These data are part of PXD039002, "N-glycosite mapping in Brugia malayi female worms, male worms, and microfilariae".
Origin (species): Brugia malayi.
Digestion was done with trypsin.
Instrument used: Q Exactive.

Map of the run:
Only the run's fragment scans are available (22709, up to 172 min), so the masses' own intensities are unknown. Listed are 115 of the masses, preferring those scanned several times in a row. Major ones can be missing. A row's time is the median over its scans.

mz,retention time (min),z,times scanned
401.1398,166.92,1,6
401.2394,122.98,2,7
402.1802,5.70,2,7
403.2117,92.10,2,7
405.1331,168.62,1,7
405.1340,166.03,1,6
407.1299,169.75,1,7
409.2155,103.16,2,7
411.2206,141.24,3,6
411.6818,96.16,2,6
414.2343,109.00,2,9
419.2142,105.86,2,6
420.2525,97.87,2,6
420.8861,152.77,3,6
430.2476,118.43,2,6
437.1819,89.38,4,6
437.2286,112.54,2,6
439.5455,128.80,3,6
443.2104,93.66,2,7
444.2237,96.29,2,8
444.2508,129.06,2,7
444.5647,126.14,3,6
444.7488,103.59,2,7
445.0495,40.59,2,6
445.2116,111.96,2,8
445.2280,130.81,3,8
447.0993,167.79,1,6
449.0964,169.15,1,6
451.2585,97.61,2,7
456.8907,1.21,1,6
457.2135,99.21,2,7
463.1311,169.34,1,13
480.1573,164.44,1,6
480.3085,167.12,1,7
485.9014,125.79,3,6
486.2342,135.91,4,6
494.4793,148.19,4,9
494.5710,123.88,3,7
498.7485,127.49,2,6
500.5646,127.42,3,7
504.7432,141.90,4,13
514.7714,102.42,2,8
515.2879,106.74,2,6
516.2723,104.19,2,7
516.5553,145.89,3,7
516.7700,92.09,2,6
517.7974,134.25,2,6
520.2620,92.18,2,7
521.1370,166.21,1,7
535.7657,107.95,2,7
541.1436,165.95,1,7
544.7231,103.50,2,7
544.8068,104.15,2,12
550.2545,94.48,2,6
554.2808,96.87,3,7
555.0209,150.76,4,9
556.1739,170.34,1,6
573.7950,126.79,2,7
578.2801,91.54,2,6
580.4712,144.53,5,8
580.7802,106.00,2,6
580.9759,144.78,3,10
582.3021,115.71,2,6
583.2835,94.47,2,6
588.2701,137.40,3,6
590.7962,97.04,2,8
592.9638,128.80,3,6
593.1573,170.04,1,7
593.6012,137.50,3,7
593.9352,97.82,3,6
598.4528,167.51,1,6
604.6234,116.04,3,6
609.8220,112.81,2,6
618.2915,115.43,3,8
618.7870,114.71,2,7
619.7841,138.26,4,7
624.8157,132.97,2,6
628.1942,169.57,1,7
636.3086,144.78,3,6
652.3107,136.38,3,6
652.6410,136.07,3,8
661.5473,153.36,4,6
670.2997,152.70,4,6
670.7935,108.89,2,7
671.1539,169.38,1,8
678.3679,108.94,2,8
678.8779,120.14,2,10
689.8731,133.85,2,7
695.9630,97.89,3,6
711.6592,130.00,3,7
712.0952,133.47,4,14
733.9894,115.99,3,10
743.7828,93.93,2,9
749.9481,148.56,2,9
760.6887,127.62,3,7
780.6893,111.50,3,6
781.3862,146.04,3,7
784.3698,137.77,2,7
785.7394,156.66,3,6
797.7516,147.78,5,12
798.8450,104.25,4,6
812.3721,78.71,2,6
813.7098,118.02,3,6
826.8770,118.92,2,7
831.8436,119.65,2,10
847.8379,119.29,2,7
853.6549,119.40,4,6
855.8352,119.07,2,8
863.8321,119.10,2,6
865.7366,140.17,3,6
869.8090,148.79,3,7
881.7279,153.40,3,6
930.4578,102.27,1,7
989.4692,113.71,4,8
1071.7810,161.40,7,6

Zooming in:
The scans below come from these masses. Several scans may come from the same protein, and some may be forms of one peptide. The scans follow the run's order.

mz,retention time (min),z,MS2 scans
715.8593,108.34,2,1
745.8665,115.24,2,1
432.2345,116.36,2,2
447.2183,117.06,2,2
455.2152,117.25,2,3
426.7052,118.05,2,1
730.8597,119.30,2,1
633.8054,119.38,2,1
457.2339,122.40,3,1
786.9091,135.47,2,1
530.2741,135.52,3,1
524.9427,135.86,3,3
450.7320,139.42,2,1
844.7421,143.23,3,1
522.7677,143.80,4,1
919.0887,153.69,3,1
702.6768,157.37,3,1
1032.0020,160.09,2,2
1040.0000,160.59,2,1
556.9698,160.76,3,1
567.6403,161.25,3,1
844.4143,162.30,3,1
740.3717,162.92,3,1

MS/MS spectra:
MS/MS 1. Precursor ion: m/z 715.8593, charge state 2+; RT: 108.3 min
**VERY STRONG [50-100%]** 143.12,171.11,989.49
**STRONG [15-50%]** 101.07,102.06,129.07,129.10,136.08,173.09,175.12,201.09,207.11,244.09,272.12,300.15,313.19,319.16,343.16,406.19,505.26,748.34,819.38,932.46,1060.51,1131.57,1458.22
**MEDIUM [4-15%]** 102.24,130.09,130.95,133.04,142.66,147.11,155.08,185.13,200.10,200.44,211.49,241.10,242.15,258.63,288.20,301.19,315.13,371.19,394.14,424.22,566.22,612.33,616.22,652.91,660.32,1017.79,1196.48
Annotated peaks: 147.11 is y1 +K, 319.16 is y3 +GD, 406.19 is y4 +S, 505.26 is y5 +V, 748.34 is y7 +DQ, 819.38 is y8 +A, 932.46 is y9 +L, 989.49 is y10 +G, 1060.51 is y11 +A, 1131.57 is y12 +A, 171.11 is b2 +VA, 300.15 is b3 +E, 371.19 is b4 +A, 612.33 is b7 +AGL, 129.10 is y1-H2O, 130.09 is y1-NH3, 424.22 is b5-H2O, 143.12 is a2, 129.07 is internal-AG, 173.09 is internal-AE-CO, 185.13 is internal-LA, 200.10 is internal-AAG, 201.09 is internal-AE, 242.15 is internal-AGL, 244.09 is internal-DQ, 272.12 is internal-AEA, 313.19 is internal-AAGL, 315.13 is internal-ADQ, 343.16 is internal-DQV, 101.07 is imm(Q), 102.06 is imm(E)
Proposed peptides:
#1 VAEAAGLADQVSGDK: 99%

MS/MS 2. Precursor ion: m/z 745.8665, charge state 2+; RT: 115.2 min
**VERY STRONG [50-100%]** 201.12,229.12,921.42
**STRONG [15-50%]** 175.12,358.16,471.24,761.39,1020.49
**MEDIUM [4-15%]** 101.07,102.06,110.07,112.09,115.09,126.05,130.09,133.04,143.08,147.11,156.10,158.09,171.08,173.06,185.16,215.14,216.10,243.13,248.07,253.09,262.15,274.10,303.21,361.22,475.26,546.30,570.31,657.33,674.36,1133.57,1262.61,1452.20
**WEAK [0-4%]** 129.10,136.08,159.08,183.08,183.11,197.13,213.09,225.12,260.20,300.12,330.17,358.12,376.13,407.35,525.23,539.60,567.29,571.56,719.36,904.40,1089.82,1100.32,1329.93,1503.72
Annotated peaks: 175.12 is y1 +R, 262.15 is y2 +S, 361.22 is y3 +V, 475.26 is y4 +N, 546.30 is y5 +A, 674.36 is y6 +Q, 761.39 is y7 +S, 921.42 is y8 +C[Carbamidomethyl], 1020.49 is y9 +V, 1133.57 is y10 +L, 567.29 is y10 2+, 1262.61 is y11 +E, 229.12 is b2 +DI, 358.16 is b3 +E, 471.24 is b4 +L, 570.31 is b5 +V, 158.09 is y1-NH3, 657.33 is y6-NH3, 904.40 is y8-NH3, 201.12 is a2, 330.17 is a3, 215.14 is internal-IE-CO, 216.10 is internal-SQ, 225.12 is internal-IE-H2O, 243.13 is internal-IE, 248.07 is internal-C[Carbamidomethyl]S, 358.12 is internal-C[Carbamidomethyl]SQ-H2O, 376.13 is internal-C[Carbamidomethyl]SQ, 101.07 is imm(Q), 102.06 is imm(E), 112.09 is imm(R-NH3), 133.04 is imm(C(cam))
Proposed peptides:
#1 DIELVC[Carbamidomethyl]SQANVSR: 99%

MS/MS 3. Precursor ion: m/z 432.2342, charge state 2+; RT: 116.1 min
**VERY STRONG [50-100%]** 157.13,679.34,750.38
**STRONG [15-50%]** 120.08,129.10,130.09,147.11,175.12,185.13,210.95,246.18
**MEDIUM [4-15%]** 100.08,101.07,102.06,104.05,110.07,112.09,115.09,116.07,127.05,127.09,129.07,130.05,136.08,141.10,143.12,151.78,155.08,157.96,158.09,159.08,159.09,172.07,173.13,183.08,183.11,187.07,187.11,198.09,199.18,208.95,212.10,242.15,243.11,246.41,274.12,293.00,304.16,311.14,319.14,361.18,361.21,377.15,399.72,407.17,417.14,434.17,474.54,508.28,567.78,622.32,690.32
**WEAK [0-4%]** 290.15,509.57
Annotated peaks: 147.11 is y1 +K, 246.18 is y2 +V, 361.21 is y3 +D, 508.28 is y4 +F, 622.32 is y5 +N, 679.34 is y6 +G, 750.38 is y7 +A, 185.13 is b2 +LA, 242.15 is b3 +G, 129.10 is y1-H2O, 130.09 is y1-NH3, 157.13 is a2, 101.07 is internal-AG-CO, 129.07 is internal-AG, 172.07 is internal-GN, 243.11 is internal-AGN, 319.14 is internal-GNF, 377.15 is internal-NFD, 434.17 is internal-GNFD, 120.08 is imm(F)
Proposed peptides:
#1 LAGNFDVK: 99%

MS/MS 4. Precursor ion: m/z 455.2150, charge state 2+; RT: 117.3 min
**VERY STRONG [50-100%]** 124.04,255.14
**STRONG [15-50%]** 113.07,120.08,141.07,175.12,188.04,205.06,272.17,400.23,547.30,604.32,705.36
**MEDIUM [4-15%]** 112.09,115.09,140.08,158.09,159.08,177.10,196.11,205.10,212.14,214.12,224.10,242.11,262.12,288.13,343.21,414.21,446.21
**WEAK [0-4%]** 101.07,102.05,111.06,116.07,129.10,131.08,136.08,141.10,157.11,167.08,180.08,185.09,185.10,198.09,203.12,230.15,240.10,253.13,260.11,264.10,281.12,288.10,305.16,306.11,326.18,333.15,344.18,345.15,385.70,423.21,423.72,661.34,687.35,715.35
Annotated peaks: 175.12 is y1 +R, 272.17 is y2 +P, 343.21 is y3 +A, 400.23 is y4 +G, 547.30 is y5 +F, 604.32 is y6 +G, 705.36 is y7 +T, 205.06 is b2 +GM[Oxidation], 306.11 is b3 +T, 157.11 is y1-H2O, 158.09 is y1-NH3, 255.14 is y2-NH3, 326.18 is y3-NH3, 687.35 is y7-H2O, 344.18 is y7-H2O 2+, 141.07 is b2-CH4SO, 242.11 is b3-CH4SO, 288.10 is b3-H2O, 423.21 is prec-CH4SO 2+, 446.21 is prec-H2O 2+, 131.08 is internal-TG-CO, 159.08 is internal-TG, 177.10 is internal-GF-CO, 205.10 is internal-GF, 262.12 is internal-GFG, 333.15 is internal-GFGA, 112.09 is imm(R-NH3), 120.08 is imm(F)
Proposed peptides:
#1 GM[Oxidation]TGFGAPR: 99%

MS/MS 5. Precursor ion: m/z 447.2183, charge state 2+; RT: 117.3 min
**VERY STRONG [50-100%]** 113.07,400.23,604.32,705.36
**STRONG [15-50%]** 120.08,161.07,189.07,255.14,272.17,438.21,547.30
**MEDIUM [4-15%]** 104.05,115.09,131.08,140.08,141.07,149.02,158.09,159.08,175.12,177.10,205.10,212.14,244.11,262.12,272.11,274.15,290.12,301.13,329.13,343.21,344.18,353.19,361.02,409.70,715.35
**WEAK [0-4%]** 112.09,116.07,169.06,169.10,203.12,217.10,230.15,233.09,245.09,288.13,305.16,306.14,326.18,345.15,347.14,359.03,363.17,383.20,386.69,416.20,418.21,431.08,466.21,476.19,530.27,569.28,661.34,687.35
Relative to scan 4, this peptide measures about 15.99 Da lighter. Recurring here: scan 4's y1, y2, y3, y4, y5, y6 and y7. Shifted by that mass: that scan's b2 to 189.07, b3 to 290.12.
Annotated peaks: 175.12 is y1 +R, 272.17 is y2 +P, 343.21 is y3 +A, 400.23 is y4 +G, 547.30 is y5 +F, 274.15 is y5 2+, 604.32 is y6 +G, 705.36 is y7 +T, 353.19 is y7 2+, 189.07 is b2 +GM, 290.12 is b3 +T, 347.14 is b4 +G, 158.09 is y1-NH3, 255.14 is y2-NH3, 326.18 is y3-NH3, 383.20 is y4-NH3, 530.27 is y5-NH3, 687.35 is y7-H2O, 344.18 is y7-H2O 2+, 409.70 is y8-H2O 2+, 272.11 is b3-H2O, 329.13 is b4-H2O, 476.19 is b5-H2O, 161.07 is a2, 262.12 is a3, 438.21 is prec-H2O 2+, 131.08 is internal-TG-CO, 141.07 is internal-TG-H2O, 159.08 is internal-TG, 169.10 is internal-AP, 177.10 is internal-GF-CO, 205.10 is internal-GF, 233.09 is internal-MT, 288.13 is internal-TGF-H2O, 306.14 is internal-TGF, 363.17 is internal-TGFG, 104.05 is imm(M), 112.09 is imm(R-NH3), 120.08 is imm(F)
Proposed peptides:
#1 GMTGFGAPR: 99%

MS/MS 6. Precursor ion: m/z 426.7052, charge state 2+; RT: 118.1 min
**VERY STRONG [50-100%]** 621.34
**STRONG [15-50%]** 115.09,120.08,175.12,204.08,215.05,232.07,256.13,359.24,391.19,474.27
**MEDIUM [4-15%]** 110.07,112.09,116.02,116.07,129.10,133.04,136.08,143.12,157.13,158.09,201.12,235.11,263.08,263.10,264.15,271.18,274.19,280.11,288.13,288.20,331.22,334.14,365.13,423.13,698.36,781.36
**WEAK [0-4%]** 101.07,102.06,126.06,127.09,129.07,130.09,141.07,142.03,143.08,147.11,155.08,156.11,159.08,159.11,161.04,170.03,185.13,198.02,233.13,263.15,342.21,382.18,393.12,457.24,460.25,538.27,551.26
Annotated peaks: 175.12 is y1 +R, 288.20 is y2 +I, 359.24 is y3 +A, 474.27 is y4 +D, 621.34 is y5 +F, 781.36 is y6 +C[Carbamidomethyl], 391.19 is y6 2+, 232.07 is b2 +AC[Carbamidomethyl], 158.09 is y1-NH3, 271.18 is y2-NH3, 342.21 is y3-NH3, 457.24 is y4-NH3, 382.18 is y6-H2O 2+, 204.08 is a2, 157.13 is internal-AI-CO, 185.13 is internal-AI, 235.11 is internal-FD-CO, 263.10 is internal-FD, 334.14 is internal-FDA, 423.13 is internal-C[Carbamidomethyl]FD, 112.09 is imm(R-NH3), 120.08 is imm(F), 133.04 is imm(C(cam))
Proposed peptides:
#1 AC[Carbamidomethyl]FDAIR: 99%

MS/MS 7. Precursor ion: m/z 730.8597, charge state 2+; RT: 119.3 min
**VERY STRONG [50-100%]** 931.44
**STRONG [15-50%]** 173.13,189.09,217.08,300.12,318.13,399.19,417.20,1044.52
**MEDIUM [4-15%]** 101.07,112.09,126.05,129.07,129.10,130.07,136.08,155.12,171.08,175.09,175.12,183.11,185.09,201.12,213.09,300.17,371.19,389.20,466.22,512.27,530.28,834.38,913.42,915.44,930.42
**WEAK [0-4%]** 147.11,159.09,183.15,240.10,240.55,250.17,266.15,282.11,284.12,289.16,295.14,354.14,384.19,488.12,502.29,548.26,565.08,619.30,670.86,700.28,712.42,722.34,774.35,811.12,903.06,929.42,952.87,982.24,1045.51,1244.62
Annotated peaks: 175.12 is y1 +R, 289.16 is y2 +N, 548.26 is y4 +GW[Oxidation], 619.30 is y5 +A, 834.38 is y7 +SQ, 931.44 is y8 +P, 466.22 is y8 2+, 1044.52 is y9 +I, 1244.62 is y11 +TV, 217.08 is b2 +SE, 318.13 is b3 +T, 417.20 is b4 +V, 530.28 is b5 +I, 913.42 is y8-H2O, 300.12 is b3-H2O, 399.19 is b4-H2O, 512.27 is b5-H2O, 189.09 is a2, 389.20 is a4, 502.29 is a5, 722.34 is prec-NH3 2+, 129.07 is internal-AG, 173.13 is internal-TV-CO, 183.11 is internal-TV-H2O, 185.09 is internal-PS, 201.12 is internal-TV, 384.19 is internal-PSQA, 101.07 is imm(Q), 112.09 is imm(R-NH3), 159.09 is imm(W)
Proposed peptides:
#1 SETVIPSQAGW[Oxidation]NR: 75%

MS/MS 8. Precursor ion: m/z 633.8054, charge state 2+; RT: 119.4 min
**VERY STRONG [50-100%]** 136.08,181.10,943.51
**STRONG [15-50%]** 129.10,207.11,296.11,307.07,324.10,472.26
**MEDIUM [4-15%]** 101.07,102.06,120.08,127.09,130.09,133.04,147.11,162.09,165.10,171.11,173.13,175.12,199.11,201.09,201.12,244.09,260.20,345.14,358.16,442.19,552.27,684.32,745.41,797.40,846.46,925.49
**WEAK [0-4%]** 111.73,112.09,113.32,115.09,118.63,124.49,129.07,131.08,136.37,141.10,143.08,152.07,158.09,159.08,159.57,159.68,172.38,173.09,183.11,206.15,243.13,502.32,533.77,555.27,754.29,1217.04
Annotated peaks: 147.11 is y1 +K, 260.20 is y2 +L, 502.32 is y4 +LE, 745.41 is y6 +QD, 846.46 is y7 +T, 943.51 is y8 +P, 472.26 is y8 2+, 552.27 is y9 2+ +C[Carbamidomethyl], 324.10 is b2 +YC[Carbamidomethyl], 129.10 is y1-H2O, 130.09 is y1-NH3, 925.49 is y8-H2O, 296.11 is a2, 171.11 is internal-PT-CO, 181.10 is internal-PT-H2O, 199.11 is internal-PT, 243.13 is internal-LE, 244.09 is internal-QD, 345.14 is internal-TQD, 358.16 is internal-DLE, 442.19 is internal-PTQD, 555.27 is internal-PTQDL, 684.32 is internal-PTQDLE, 101.07 is imm(Q), 102.06 is imm(E), 133.04 is imm(C(cam)), 136.08 is imm(Y)
Proposed peptides:
#1 YC[Carbamidomethyl]PTQDLELK: 99%

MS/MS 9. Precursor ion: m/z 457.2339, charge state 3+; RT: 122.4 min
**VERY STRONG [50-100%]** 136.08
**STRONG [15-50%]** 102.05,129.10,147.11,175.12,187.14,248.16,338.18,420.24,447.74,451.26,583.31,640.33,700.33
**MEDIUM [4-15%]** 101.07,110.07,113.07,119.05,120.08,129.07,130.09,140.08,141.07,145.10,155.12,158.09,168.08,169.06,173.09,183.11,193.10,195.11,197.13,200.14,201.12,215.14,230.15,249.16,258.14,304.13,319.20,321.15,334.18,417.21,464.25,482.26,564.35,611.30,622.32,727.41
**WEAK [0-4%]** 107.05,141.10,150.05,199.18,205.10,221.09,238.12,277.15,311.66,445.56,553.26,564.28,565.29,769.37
Annotated peaks: 147.11 is y1 +K, 248.16 is y2 +T, 319.20 is y3 +A, 420.24 is y4 +T, 583.31 is y5 +Y, 640.33 is y6 +G, 564.28 is y10 2+, 129.10 is y1-H2O, 130.09 is y1-NH3, 230.15 is y2-H2O, 565.29 is y5-H2O, 622.32 is y6-H2O, 311.66 is y6-H2O 2+, 482.26 is b4-H2O, 611.30 is b5-H2O, 769.37 is b7-H2O, 102.05 is a1, 215.14 is a2, 145.10 is internal-TA-CO, 173.09 is internal-TA, 193.10 is internal-GY-CO, 221.09 is internal-GY, 258.14 is internal-KE, 136.08 is imm(Y)
Proposed peptides:
#1 ELKEETGYTATK: 99%

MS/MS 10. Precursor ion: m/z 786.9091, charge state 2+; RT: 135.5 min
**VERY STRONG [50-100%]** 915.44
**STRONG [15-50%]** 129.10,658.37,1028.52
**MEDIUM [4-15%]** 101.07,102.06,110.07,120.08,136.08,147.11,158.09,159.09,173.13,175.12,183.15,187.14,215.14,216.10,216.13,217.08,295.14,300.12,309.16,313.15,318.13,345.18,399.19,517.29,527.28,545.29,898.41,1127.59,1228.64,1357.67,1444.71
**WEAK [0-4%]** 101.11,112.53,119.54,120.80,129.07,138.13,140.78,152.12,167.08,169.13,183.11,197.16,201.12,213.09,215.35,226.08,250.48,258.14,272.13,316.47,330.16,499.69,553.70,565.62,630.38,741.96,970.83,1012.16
Annotated peaks: 175.12 is y1 +R, 915.44 is y8, 1028.52 is y9 +I, 1127.59 is y10 +V, 1228.64 is y11 +T, 1357.67 is y12 +E, 1444.71 is y13 +S, 216.13 is b2 +KS, 345.18 is b3 +E, 545.29 is b5 +TV, 658.37 is b6 +I, 158.09 is y1-NH3, 272.13 is y2-NH3, 898.41 is y8-NH3, 527.28 is b5-H2O, 101.11 is a1, 517.29 is a5, 630.38 is a6, 129.07 is internal-AG, 173.13 is internal-TV-CO, 183.11 is internal-TV-H2O, 201.12 is internal-TV, 216.10 is internal-SQ, 217.08 is internal-SE, 295.14 is internal-PSQ-H2O, 300.12 is internal-SET-H2O, 313.15 is internal-PSQ, 318.13 is internal-SET, 330.16 is internal-ETV, 101.07 is imm(Q), 102.06 is imm(E), 159.09 is imm(W)
Proposed peptides:
#1 KSETVIPSQAGWNR: 99%

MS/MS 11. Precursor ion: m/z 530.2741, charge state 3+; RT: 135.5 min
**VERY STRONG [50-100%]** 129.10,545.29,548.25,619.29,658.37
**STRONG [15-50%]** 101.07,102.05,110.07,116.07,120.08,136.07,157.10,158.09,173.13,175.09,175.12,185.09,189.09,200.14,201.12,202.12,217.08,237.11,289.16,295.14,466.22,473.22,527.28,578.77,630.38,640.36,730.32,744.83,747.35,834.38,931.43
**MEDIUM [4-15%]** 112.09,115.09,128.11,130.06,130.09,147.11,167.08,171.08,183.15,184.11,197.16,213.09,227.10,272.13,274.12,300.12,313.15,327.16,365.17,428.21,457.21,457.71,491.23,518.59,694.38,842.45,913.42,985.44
Relative to scan 10, this peptide measures about 16.00 Da heavier. Shared peaks include scan 10's b5, b6 and y1. Moved by the same mass: that scan's y8 to 931.43.
Annotated peaks: 175.12 is y1 +R, 289.16 is y2 +N, 491.23 is y3 +W[Oxidation], 548.25 is y4 +G, 619.29 is y5 +A, 747.35 is y6 +Q, 834.38 is y7 +S, 931.43 is y8 +P, 466.22 is y8 2+, 545.29 is b5, 658.37 is b6 +I, 842.45 is b8 +PS, 158.09 is y1-NH3, 272.13 is y2-NH3, 473.22 is y3-H2O, 730.32 is y6-NH3, 913.42 is y8-H2O, 457.21 is y8-H2O 2+, 457.71 is y8-NH3 2+, 327.16 is b3-H2O, 428.21 is b4-H2O, 527.28 is b5-H2O, 640.36 is b6-H2O, 630.38 is a6, 157.10 is internal-PS-CO, 167.08 is internal-PS-H2O, 173.13 is internal-TV-CO, 185.09 is internal-PS, 189.09 is internal-SE-CO, 201.12 is internal-TV, 217.08 is internal-SE, 295.14 is internal-PSQ-H2O, 313.15 is internal-PSQ, 101.07 is imm(Q), 102.05 is imm(E), 112.09 is imm(R-NH3)
Proposed peptides:
#1 KSETVIPSQAGW[Oxidation]NR: 90%

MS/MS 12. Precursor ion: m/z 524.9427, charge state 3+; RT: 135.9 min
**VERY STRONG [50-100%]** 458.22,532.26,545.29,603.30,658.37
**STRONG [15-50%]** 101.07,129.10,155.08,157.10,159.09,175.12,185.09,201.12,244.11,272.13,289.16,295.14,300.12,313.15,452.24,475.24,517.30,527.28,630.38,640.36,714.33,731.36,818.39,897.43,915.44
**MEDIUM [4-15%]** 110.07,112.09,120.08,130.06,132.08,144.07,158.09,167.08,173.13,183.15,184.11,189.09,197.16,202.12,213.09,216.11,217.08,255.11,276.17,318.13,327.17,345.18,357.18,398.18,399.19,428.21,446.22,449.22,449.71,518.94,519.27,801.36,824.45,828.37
Same neutral mass as scan 10, at another charge and at about the same time. Recurring here: that scan's b3, b5, b6, y1 and y8.
Annotated peaks: 175.12 is y1 +R, 289.16 is y2 +N, 475.24 is y3 +W, 532.26 is y4 +G, 603.30 is y5 +A, 731.36 is y6 +Q, 818.39 is y7 +S, 915.44 is y8 +P, 458.22 is y8 2+, 345.18 is b3 +KSE, 446.22 is b4 +T, 545.29 is b5 +V, 658.37 is b6 +I, 158.09 is y1-NH3, 272.13 is y2-NH3, 714.33 is y6-NH3, 801.36 is y7-NH3, 897.43 is y8-H2O, 449.22 is y8-H2O 2+, 449.71 is y8-NH3 2+, 327.17 is b3-H2O, 428.21 is b4-H2O, 527.28 is b5-H2O, 640.36 is b6-H2O, 824.45 is b8-H2O, 517.30 is a5, 630.38 is a6, 518.94 is prec-H2O 3+, 157.10 is internal-PS-CO, 167.08 is internal-PS-H2O, 173.13 is internal-TV-CO, 185.09 is internal-PS, 189.09 is internal-SE-CO, 201.12 is internal-TV, 216.11 is internal-GW-CO, 217.08 is internal-SE, 244.11 is internal-GW, 295.14 is internal-PSQ-H2O, 300.12 is internal-SET-H2O, 313.15 is internal-PSQ, 318.13 is internal-SET, 101.07 is imm(Q), 112.09 is imm(R-NH3), 159.09 is imm(W), 519.27 is prec-H2O 3+ iso1
Proposed peptides:
#1 KSETVIPSQAGWNR: 99%

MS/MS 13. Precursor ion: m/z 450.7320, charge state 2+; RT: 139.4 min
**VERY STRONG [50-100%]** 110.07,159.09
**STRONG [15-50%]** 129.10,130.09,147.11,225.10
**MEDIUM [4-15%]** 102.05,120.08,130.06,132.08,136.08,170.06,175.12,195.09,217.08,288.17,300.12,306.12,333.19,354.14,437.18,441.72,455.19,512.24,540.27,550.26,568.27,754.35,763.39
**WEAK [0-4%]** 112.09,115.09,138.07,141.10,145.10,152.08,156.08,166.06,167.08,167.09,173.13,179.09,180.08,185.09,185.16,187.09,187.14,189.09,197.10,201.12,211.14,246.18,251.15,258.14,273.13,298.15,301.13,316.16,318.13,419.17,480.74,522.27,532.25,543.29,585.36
Annotated peaks: 147.11 is y1 +K, 333.19 is y2 +W, 763.39 is y6, 225.10 is b2 +HS, 354.14 is b3 +E, 455.19 is b4 +T, 568.27 is b5 +L, 754.35 is b6 +W, 129.10 is y1-H2O, 130.09 is y1-NH3, 316.16 is y2-NH3, 437.18 is b4-H2O, 550.26 is b5-H2O, 197.10 is a2, 540.27 is a5, 441.72 is prec-H2O 2+, 189.09 is internal-SE-CO, 217.08 is internal-SE, 300.12 is internal-SET-H2O, 318.13 is internal-SET, 102.05 is imm(E), 110.07 is imm(H), 159.09 is imm(W)
Proposed peptides:
#1 HSETLWK: 99%

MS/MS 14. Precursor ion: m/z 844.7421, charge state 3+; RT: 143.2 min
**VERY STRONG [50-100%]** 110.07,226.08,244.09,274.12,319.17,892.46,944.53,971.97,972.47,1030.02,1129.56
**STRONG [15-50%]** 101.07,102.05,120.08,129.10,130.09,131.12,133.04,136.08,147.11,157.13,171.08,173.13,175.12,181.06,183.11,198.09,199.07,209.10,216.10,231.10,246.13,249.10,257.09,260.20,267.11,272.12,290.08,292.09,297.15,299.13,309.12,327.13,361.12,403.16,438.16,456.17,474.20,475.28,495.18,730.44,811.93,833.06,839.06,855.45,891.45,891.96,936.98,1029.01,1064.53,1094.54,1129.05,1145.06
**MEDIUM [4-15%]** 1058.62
Annotated peaks: 147.11 is y1 +K, 260.20 is y2 +I, 475.28 is y4 +QS, 730.44 is y7 +GVV, 944.53 is y9 +VN[Deamidated], 811.93 is y15 2+, 855.45 is y16 2+ +S, 936.98 is y17 2+ +Y, 1030.02 is y19 2+ +GE, 1094.54 is y20 2+ +E, 1145.06 is y21 2+ +T, 244.09 is b2 +EN, 129.10 is y1-H2O, 130.09 is y1-NH3, 226.08 is b2-H2O, 327.13 is b3-H2O, 456.17 is b4-H2O, 102.05 is a1, 216.10 is a2, 839.06 is prec-NH3 3+, 272.12 is internal-VN[Deamidated]G, 101.07 is imm(Q), 110.07 is imm(H), 136.08 is imm(Y)
Proposed peptides:
#1 ENTEGEYSGIEHEIVN[Deamidated]GVVQSIK: 95%

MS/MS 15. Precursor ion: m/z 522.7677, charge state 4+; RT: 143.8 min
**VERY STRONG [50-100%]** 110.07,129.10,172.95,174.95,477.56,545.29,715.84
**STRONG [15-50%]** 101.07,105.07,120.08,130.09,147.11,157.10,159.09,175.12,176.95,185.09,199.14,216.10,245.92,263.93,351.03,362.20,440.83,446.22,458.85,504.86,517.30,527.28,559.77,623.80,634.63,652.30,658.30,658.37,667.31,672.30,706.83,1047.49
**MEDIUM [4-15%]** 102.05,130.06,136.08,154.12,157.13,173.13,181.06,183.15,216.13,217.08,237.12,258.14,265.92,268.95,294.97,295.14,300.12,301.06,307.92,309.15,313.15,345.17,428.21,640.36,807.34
Relative to scan 12, this peptide measures about 515.24 Da heavier. The peaks in common include that scan's b3, b4, b5 and b6. Shifted by that mass, divided by the ion's charge: that scan's y4 to 1047.49 (y9 here), y8 2+ to 715.84 (y13 2+ here).
Annotated peaks: 147.11 is y1 +K, 362.20 is y3 +SQ, 1047.49 is y9, 559.77 is y10 2+ +A, 623.80 is y11 2+ +Q, 667.31 is y12 2+ +S, 715.84 is y13 2+ +P, 477.56 is y13 3+, 216.13 is b2 +KS, 345.17 is b3 +E, 446.22 is b4 +T, 545.29 is b5 +V, 658.37 is b6 +I, 129.10 is y1-H2O, 130.09 is y1-NH3, 258.14 is y2-NH3, 658.30 is y12-H2O 2+, 706.83 is y13-H2O 2+, 428.21 is b4-H2O, 527.28 is b5-H2O, 640.36 is b6-H2O, 517.30 is a5, 157.10 is internal-PS-CO, 185.09 is internal-PS, 216.10 is internal-SQ, 217.08 is internal-SE, 295.14 is internal-PSQ-H2O, 313.15 is internal-PSQ, 101.07 is imm(Q), 102.05 is imm(E), 159.09 is imm(W)
Proposed peptides:
#1 KSETVIPSQAGWNRGDSQK: 99%

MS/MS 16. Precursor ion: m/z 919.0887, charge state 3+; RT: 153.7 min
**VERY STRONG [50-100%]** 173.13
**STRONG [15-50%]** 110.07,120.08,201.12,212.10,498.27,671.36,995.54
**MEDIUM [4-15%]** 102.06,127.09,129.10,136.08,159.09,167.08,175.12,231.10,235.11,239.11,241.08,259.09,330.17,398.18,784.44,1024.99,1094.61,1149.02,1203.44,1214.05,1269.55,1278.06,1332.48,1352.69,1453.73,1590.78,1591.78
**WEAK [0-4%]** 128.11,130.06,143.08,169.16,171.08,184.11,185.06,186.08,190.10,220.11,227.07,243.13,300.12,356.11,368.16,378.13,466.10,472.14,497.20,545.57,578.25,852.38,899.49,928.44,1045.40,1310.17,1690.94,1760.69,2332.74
Annotated peaks: 175.12 is y1 +R, 671.36 is y5, 784.44 is y6 +L, 995.54 is y8 +PN, 498.27 is y8 2+, 1094.61 is y9 +V, 1352.69 is y11 +EE, 1453.73 is y12 +T, 1590.78 is y13 +H, 1149.02 is y19 2+, 1278.06 is y21 2+ +EE, 852.38 is y21 3+, 201.12 is b2 +SL, 330.17 is b3 +E, 1760.69 is b15, 1024.99 is y17-H2O 2+, 1269.55 is y21-NH3 2+, 173.13 is a2, 184.11 is internal-PN-CO, 212.10 is internal-PN, 231.10 is internal-TE, 239.11 is internal-HT, 241.08 is internal-EE-H2O, 243.13 is internal-LE, 259.09 is internal-EE, 368.16 is internal-HTE, 378.13 is internal-DDF, 398.18 is internal-PNW, 497.20 is internal-HTEE, 102.06 is imm(E), 110.07 is imm(H), 120.08 is imm(F), 159.09 is imm(W), 1591.78 is y13 iso1
Proposed peptides:
#1 SLEEDDFDDVHTEEVPNLPNWVR: 99%

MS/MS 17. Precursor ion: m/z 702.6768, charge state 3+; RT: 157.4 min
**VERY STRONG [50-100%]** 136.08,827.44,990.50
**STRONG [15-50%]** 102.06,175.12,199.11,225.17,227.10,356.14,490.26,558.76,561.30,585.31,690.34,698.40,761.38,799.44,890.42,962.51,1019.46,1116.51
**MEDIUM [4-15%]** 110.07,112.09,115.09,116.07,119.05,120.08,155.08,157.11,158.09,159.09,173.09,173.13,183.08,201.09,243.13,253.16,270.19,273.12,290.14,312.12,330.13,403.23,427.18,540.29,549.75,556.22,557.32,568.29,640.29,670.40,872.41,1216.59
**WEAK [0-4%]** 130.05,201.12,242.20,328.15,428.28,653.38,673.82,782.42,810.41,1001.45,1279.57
Annotated peaks: 175.12 is y1 +R, 290.14 is y2 +D, 403.23 is y3 +L, 490.26 is y4 +S, 561.30 is y5 +A, 690.34 is y6 +E, 761.38 is y7 +A, 890.42 is y8 +E, 1019.46 is y9 +E, 1116.51 is y10 +P, 558.76 is y10 2+, 1279.57 is y11 +Y, 640.29 is y11 2+, 270.19 is b2 +RI, 585.31 is b4 +WE, 698.40 is b5 +L, 827.44 is b6 +E, 990.50 is b7 +Y, 1216.59 is b9 +PE, 157.11 is y1-H2O, 158.09 is y1-NH3, 273.12 is y2-NH3, 872.41 is y8-H2O, 1001.45 is y9-H2O, 549.75 is y10-H2O 2+, 253.16 is b2-NH3, 568.29 is b4-NH3, 810.41 is b6-NH3, 242.20 is a2, 428.28 is a3, 557.32 is a4, 670.40 is a5, 799.44 is a6, 962.51 is a7, 173.09 is internal-EA-CO, 173.13 is internal-SL-CO, 183.08 is internal-EA-H2O, 199.11 is internal-PE-CO, 201.09 is internal-EA, 201.12 is internal-SL, 227.10 is internal-PE, 243.13 is internal-EL, 312.12 is internal-EEA-H2O, 330.13 is internal-EEA, 356.14 is internal-PEE, 427.18 is internal-PEEA, 556.22 is internal-PEEAE, 102.06 is imm(E), 112.09 is imm(R-NH3), 136.08 is imm(Y), 159.09 is imm(W)
Proposed peptides:
#1 RIWELEYPEEAEASLDR: 99%

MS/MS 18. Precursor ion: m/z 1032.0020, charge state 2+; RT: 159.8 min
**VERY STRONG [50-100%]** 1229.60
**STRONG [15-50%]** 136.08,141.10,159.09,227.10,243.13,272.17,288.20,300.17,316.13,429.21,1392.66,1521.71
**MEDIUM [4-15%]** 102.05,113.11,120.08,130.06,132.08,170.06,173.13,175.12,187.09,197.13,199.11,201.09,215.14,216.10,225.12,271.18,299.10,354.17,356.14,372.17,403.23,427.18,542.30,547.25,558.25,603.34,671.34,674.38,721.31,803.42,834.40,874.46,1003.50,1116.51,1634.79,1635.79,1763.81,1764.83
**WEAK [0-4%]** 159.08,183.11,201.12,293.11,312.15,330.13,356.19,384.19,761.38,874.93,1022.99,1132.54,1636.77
Annotated peaks: 288.20 is y2 +RL, 403.23 is y3 +D, 603.34 is y5 +SL, 674.38 is y6 +A, 803.42 is y7 +E, 874.46 is y8 +A, 1003.50 is y9 +E, 1132.54 is y10 +E, 1229.60 is y11 +P, 1392.66 is y12 +Y, 1521.71 is y13 +E, 1634.79 is y14 +L, 1763.81 is y15 +E, 300.17 is b2 +IW, 429.21 is b3 +E, 542.30 is b4 +L, 671.34 is b5 +E, 834.40 is b6 +Y, 271.18 is y2-NH3, 272.17 is a2, 1022.99 is prec-H2O 2+, 159.08 is internal-AS, 173.13 is internal-SL-CO, 183.11 is internal-SL-H2O, 199.11 is internal-PE-CO, 201.09 is internal-EA, 201.12 is internal-SL, 215.14 is internal-EL-CO, 225.12 is internal-EL-H2O, 227.10 is internal-PE, 243.13 is internal-EL, 293.11 is internal-EY, 316.13 is internal-WE, 330.13 is internal-EEA, 354.17 is internal-ELE-H2O, 356.14 is internal-PEE, 372.17 is internal-ELE, 427.18 is internal-PEEA, 558.25 is internal-WELE, 102.05 is imm(E), 136.08 is imm(Y), 159.09 is imm(W), 1635.79 is y14 iso1
Proposed peptides:
#1 IWELEYPEEAEASLDRL: 99%

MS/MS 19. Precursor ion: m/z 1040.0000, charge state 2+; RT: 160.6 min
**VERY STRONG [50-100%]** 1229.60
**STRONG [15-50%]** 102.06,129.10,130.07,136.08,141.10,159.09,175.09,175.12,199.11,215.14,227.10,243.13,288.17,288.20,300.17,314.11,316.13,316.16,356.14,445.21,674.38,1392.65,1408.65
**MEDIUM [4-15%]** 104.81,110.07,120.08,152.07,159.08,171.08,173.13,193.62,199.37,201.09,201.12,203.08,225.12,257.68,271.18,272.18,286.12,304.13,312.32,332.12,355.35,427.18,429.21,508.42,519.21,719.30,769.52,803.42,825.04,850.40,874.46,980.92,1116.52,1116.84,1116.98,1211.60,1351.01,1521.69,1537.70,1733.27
Compared with scan 18, the neutral mass is about 16.00 Da heavier. Shared peaks include scan 18's y2, y6, y7, y8, y11, y12 and y13. Shifted by that mass: that scan's b2 to 316.16, b3 to 445.21, b6 to 850.40.
Annotated peaks: 288.20 is y2 +RL, 674.38 is y6, 803.42 is y7 +E, 874.46 is y8 +A, 1229.60 is y11 +PEE, 1392.65 is y12 +Y, 1521.69 is y13 +E, 316.16 is b2 +IW[Oxidation], 445.21 is b3 +E, 850.40 is b6 +LEY, 271.18 is y2-NH3, 1211.60 is y11-H2O, 288.17 is a2, 356.14 is internal-PEE, 427.18 is internal-PEEA, 102.06 is imm(E), 136.08 is imm(Y), 159.09 is imm(W)
Proposed peptides:
#1 IW[Oxidation]ELEYPEEAEASLDRL: 70%

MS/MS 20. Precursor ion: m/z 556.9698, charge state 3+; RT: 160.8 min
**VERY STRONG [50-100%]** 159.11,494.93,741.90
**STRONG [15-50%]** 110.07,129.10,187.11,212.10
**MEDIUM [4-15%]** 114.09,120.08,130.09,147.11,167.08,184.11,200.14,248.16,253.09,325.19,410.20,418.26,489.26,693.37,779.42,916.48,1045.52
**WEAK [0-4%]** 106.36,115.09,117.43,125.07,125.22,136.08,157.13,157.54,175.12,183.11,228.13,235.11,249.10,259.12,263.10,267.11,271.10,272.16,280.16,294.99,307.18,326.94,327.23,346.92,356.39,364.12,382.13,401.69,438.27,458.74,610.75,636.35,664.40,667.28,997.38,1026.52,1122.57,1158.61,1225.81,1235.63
Annotated peaks: 147.11 is y1 +K, 248.16 is y2 +T, 418.26 is y4 +GI, 664.40 is y6 +FV, 779.42 is y7 +D, 916.48 is y8 +H, 458.74 is y8 2+, 1045.52 is y9 +E, 1158.61 is y10 +L, 636.35 is y11 2+ +L, 693.37 is y12 2+ +N, 741.90 is y13 2+ +P, 494.93 is y13 3+, 187.11 is b2 +SV, 129.10 is y1-H2O, 130.09 is y1-NH3, 159.11 is a2, 184.11 is internal-PN-CO, 200.14 is internal-NL-CO, 212.10 is internal-PN, 228.13 is internal-NL, 235.11 is internal-DF-CO, 249.10 is internal-EH-H2O, 253.09 is internal-HD, 263.10 is internal-DF, 267.11 is internal-EH, 272.16 is internal-GIT, 325.19 is internal-PNL, 364.12 is internal-EHD-H2O, 382.13 is internal-EHD, 110.07 is imm(H), 120.08 is imm(F)
Proposed peptides:
#1 SVPNLLEHDFVGITK: 99%

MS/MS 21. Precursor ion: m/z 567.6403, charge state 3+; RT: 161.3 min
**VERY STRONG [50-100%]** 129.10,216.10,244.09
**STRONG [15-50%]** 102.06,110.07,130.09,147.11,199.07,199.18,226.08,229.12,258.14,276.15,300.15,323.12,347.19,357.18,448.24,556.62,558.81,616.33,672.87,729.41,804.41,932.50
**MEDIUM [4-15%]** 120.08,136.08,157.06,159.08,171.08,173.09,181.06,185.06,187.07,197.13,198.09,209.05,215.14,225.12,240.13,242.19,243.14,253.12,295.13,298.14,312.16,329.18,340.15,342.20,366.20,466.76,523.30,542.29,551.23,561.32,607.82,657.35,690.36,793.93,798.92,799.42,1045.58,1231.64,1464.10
Annotated peaks: 147.11 is y1 +K, 276.15 is y2 +E, 347.19 is y3 +A, 448.24 is y4 +T, 561.32 is y5 +I, 690.36 is y6 +E, 804.41 is y7 +N, 932.50 is y8 +K, 466.76 is y8 2+, 1045.58 is y9 +L, 523.30 is y9 2+, 558.81 is y10 2+ +A, 1231.64 is y11 +D, 616.33 is y11 2+, 672.87 is y12 2+ +I, 729.41 is y13 2+ +L, 793.93 is y14 2+ +E, 244.09 is b2 +NE, 357.18 is b3 +L, 129.10 is y1-H2O, 130.09 is y1-NH3, 258.14 is y2-H2O, 607.82 is y11-NH3 2+, 226.08 is b2-H2O, 340.15 is b3-NH3, 216.10 is a2, 329.18 is a3, 159.08 is internal-DA-CO, 173.09 is internal-TA, 187.07 is internal-DA, 197.13 is internal-IT-H2O, 215.14 is internal-IT, 229.12 is internal-ID, 242.19 is internal-LK, 243.14 is internal-KN, 300.15 is internal-IDA, 342.20 is internal-LID, 102.06 is imm(E)
Proposed peptides:
#1 NELIDALKNEITAEK: 99%

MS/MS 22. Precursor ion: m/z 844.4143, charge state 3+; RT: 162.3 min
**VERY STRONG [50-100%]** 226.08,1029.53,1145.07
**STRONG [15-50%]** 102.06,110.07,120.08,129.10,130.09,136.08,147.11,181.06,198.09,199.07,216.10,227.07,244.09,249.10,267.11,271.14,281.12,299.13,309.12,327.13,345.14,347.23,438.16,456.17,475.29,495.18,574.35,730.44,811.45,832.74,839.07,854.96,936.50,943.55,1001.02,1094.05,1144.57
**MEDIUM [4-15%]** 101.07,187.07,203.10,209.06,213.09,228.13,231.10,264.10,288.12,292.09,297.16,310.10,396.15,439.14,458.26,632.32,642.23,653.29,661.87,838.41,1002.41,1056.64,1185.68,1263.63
Against scan 14, the neutral mass is about 0.98 Da lighter. Shared peaks include that scan's b2, y1, y4 and y7. Shifted by that mass, divided by the ion's charge: that scan's y9 to 943.55, y15 2+ to 811.45, y16 2+ to 854.96, y17 2+ to 936.50, y19 2+ to 1029.53.
Annotated peaks: 147.11 is y1 +K, 347.23 is y3 +SI, 475.29 is y4 +Q, 574.35 is y5 +V, 730.44 is y7 +GV, 943.55 is y9 +VN, 1056.64 is y10 +I, 1185.68 is y11 +E, 661.87 is y12 2+ +H, 811.45 is y15 2+ +GIE, 854.96 is y16 2+ +S, 936.50 is y17 2+ +Y, 1001.02 is y18 2+ +E, 1029.53 is y19 2+ +G, 1094.05 is y20 2+ +E, 1144.57 is y21 2+ +T, 244.09 is b2 +EN, 345.14 is b3 +T, 129.10 is y1-H2O, 130.09 is y1-NH3, 458.26 is y4-NH3, 226.08 is b2-H2O, 227.07 is b2-NH3, 327.13 is b3-H2O, 456.17 is b4-H2O, 642.23 is b6-H2O, 102.06 is a1, 216.10 is a2, 838.41 is prec-H2O 3+, 187.07 is internal-EG, 203.10 is internal-TE-CO, 213.09 is internal-TE-H2O, 228.13 is internal-VQ, 231.10 is internal-TE, 249.10 is internal-EH-H2O, 267.11 is internal-EH, 271.14 is internal-VNG, 288.12 is internal-TEG, 396.15 is internal-EHE, 101.07 is imm(Q), 110.07 is imm(H), 136.08 is imm(Y), 1145.07 is y21 2+ iso1
Proposed peptides:
#1 ENTEGEYSGIEHEIVNGVVQSIK: 99%

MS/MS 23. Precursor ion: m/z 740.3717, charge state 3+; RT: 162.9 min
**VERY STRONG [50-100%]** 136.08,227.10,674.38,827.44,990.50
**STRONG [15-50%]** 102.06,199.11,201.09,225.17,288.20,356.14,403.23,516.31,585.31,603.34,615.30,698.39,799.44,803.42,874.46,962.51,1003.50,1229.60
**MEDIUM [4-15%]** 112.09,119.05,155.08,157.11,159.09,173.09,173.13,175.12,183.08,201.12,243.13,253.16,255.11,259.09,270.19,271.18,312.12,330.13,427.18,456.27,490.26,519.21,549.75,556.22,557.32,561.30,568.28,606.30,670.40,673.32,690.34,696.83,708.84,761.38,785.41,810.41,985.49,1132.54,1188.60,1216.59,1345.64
Compared with scan 17, this peptide measures about 113.08 Da heavier. The peaks in common include that scan's b2, b4, b5, b6, b7 and b9. Shifted by that mass: that scan's y1 to 288.20 (y2 here), y2 to 403.23 (y3 here), y3 to 516.31 (y4 here), y4 to 603.34 (y5 here), y5 to 674.38 (y6 here).
Annotated peaks: 288.20 is y2 +RL, 403.23 is y3 +D, 516.31 is y4 +L, 603.34 is y5 +S, 674.38 is y6 +A, 803.42 is y7 +E, 874.46 is y8 +A, 1003.50 is y9 +E, 1132.54 is y10 +E, 1229.60 is y11 +P, 615.30 is y11 2+, 696.83 is y12 2+ +Y, 270.19 is b2 +RI, 456.27 is b3 +W, 585.31 is b4 +E, 698.39 is b5 +L, 827.44 is b6 +E, 990.50 is b7 +Y, 1216.59 is b9 +PE, 1345.64 is b10 +E, 673.32 is b10 2+, 708.84 is b11 2+ +A, 271.18 is y2-NH3, 785.41 is y7-H2O, 985.49 is y9-H2O, 606.30 is y11-H2O 2+, 253.16 is b2-NH3, 568.28 is b4-NH3, 810.41 is b6-NH3, 557.32 is a4, 670.40 is a5, 799.44 is a6, 962.51 is a7, 1188.60 is a9, 173.09 is internal-EA-CO, 173.13 is internal-SL-CO, 183.08 is internal-EA-H2O, 199.11 is internal-PE-CO, 201.09 is internal-EA, 201.12 is internal-SL, 227.10 is internal-PE, 243.13 is internal-EL, 259.09 is internal-EE, 312.12 is internal-EEA-H2O, 330.13 is internal-EEA, 356.14 is internal-PEE, 427.18 is internal-PEEA, 519.21 is internal-EYPE, 556.22 is internal-PEEAE, 102.06 is imm(E), 112.09 is imm(R-NH3), 136.08 is imm(Y), 159.09 is imm(W)
Proposed peptides:
#1 RIWELEYPEEAEASLDRL: 99%

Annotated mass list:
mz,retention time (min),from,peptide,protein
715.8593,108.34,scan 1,VAEAAGLADQVSGDK,bma-icd-2
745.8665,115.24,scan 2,DIELVC[Carbamidomethyl]SQANVSR,bma-icd-2
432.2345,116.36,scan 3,LAGNFDVK,Bma-vdac-1
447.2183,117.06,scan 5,GMTGFGAPR,Bma-unc-87
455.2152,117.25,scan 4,GM[Oxidation]TGFGAPR,Bma-unc-87
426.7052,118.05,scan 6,AC[Carbamidomethyl]FDAIR,bma-idha-1
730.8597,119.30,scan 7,SETVIPSQAGW[Oxidation]NR (uncertain),"Bma-unc-87, if the peptide is right"
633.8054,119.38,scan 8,YC[Carbamidomethyl]PTQDLELK,Bma-vdac-1
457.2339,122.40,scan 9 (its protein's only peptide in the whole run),ELKEETGYTATK,bma-ndx-2 (rests on one peptide)
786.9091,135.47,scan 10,KSETVIPSQAGWNR,Bma-unc-87
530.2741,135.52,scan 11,KSETVIPSQAGW[Oxidation]NR,Bma-unc-87
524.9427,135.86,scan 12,KSETVIPSQAGWNR,Bma-unc-87
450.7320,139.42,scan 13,HSETLWK,Nucleolar protein 16 (A0A4E9EY58)
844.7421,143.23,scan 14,ENTEGEYSGIEHEIVN[Deamidated]GVVQSIK,bma-idha-1
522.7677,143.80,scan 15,KSETVIPSQAGWNRGDSQK,Bma-unc-87
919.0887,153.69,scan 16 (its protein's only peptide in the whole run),SLEEDDFDDVHTEEVPNLPNWVR,Carboxypeptidase Q (A0A1U7F0Y6) (rests on one peptide)
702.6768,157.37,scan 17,RIWELEYPEEAEASLDR,Bma-unc-87
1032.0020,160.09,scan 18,IWELEYPEEAEASLDRL,Bma-unc-87
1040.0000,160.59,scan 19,IW[Oxidation]ELEYPEEAEASLDRL (uncertain),"Bma-unc-87, if the peptide is right"
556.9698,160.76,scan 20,SVPNLLEHDFVGITK,Nucleolar protein 16 (A0A4E9EY58)
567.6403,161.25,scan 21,NELIDALKNEITAEK,Bma-cri-3
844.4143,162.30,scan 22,ENTEGEYSGIEHEIVNGVVQSIK,bma-idha-1
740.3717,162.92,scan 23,RIWELEYPEEAEASLDRL,Bma-unc-87

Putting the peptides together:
- Scans 1 and 2: 2 peptides of BMA-ICD-2, isoform b (bma-icd-2, A0A0J9XPL1). These scans cover residues 57-71 and 189-201 of its 224 residues.
- Scans 3 and 8: 2 peptides of Probable voltage-dependent anion-selective channel, putative (Bma-vdac-1, A0A4E9ETX3). These scans cover residues 55-62 and 225-234 of its 284 residues.
- Scans 4, 5, 10, 11, 12, 15, 17, 18 and 23: 6 peptides of BMA-UNC-87, isoform b (Bma-unc-87, A0A5S6PJF5). These scans cover residues 323-350 and 359-376 of its 376 residues. Scans 7 and 19 may belong here too.
- Scans 6, 14 and 22: 2 peptides of Isocitrate dehydrogenase [NAD] subunit, mitochondrial (bma-idha-1, A0A0K0IYX3). These scans cover residues 141-163 and 323-329 of its 359 residues.
- Scans 13 and 20: 2 peptides of Nucleolar protein 16 (Bm4225, A0A4E9EY58). These scans cover residues 250-264 and 317-323 of its 472 residues.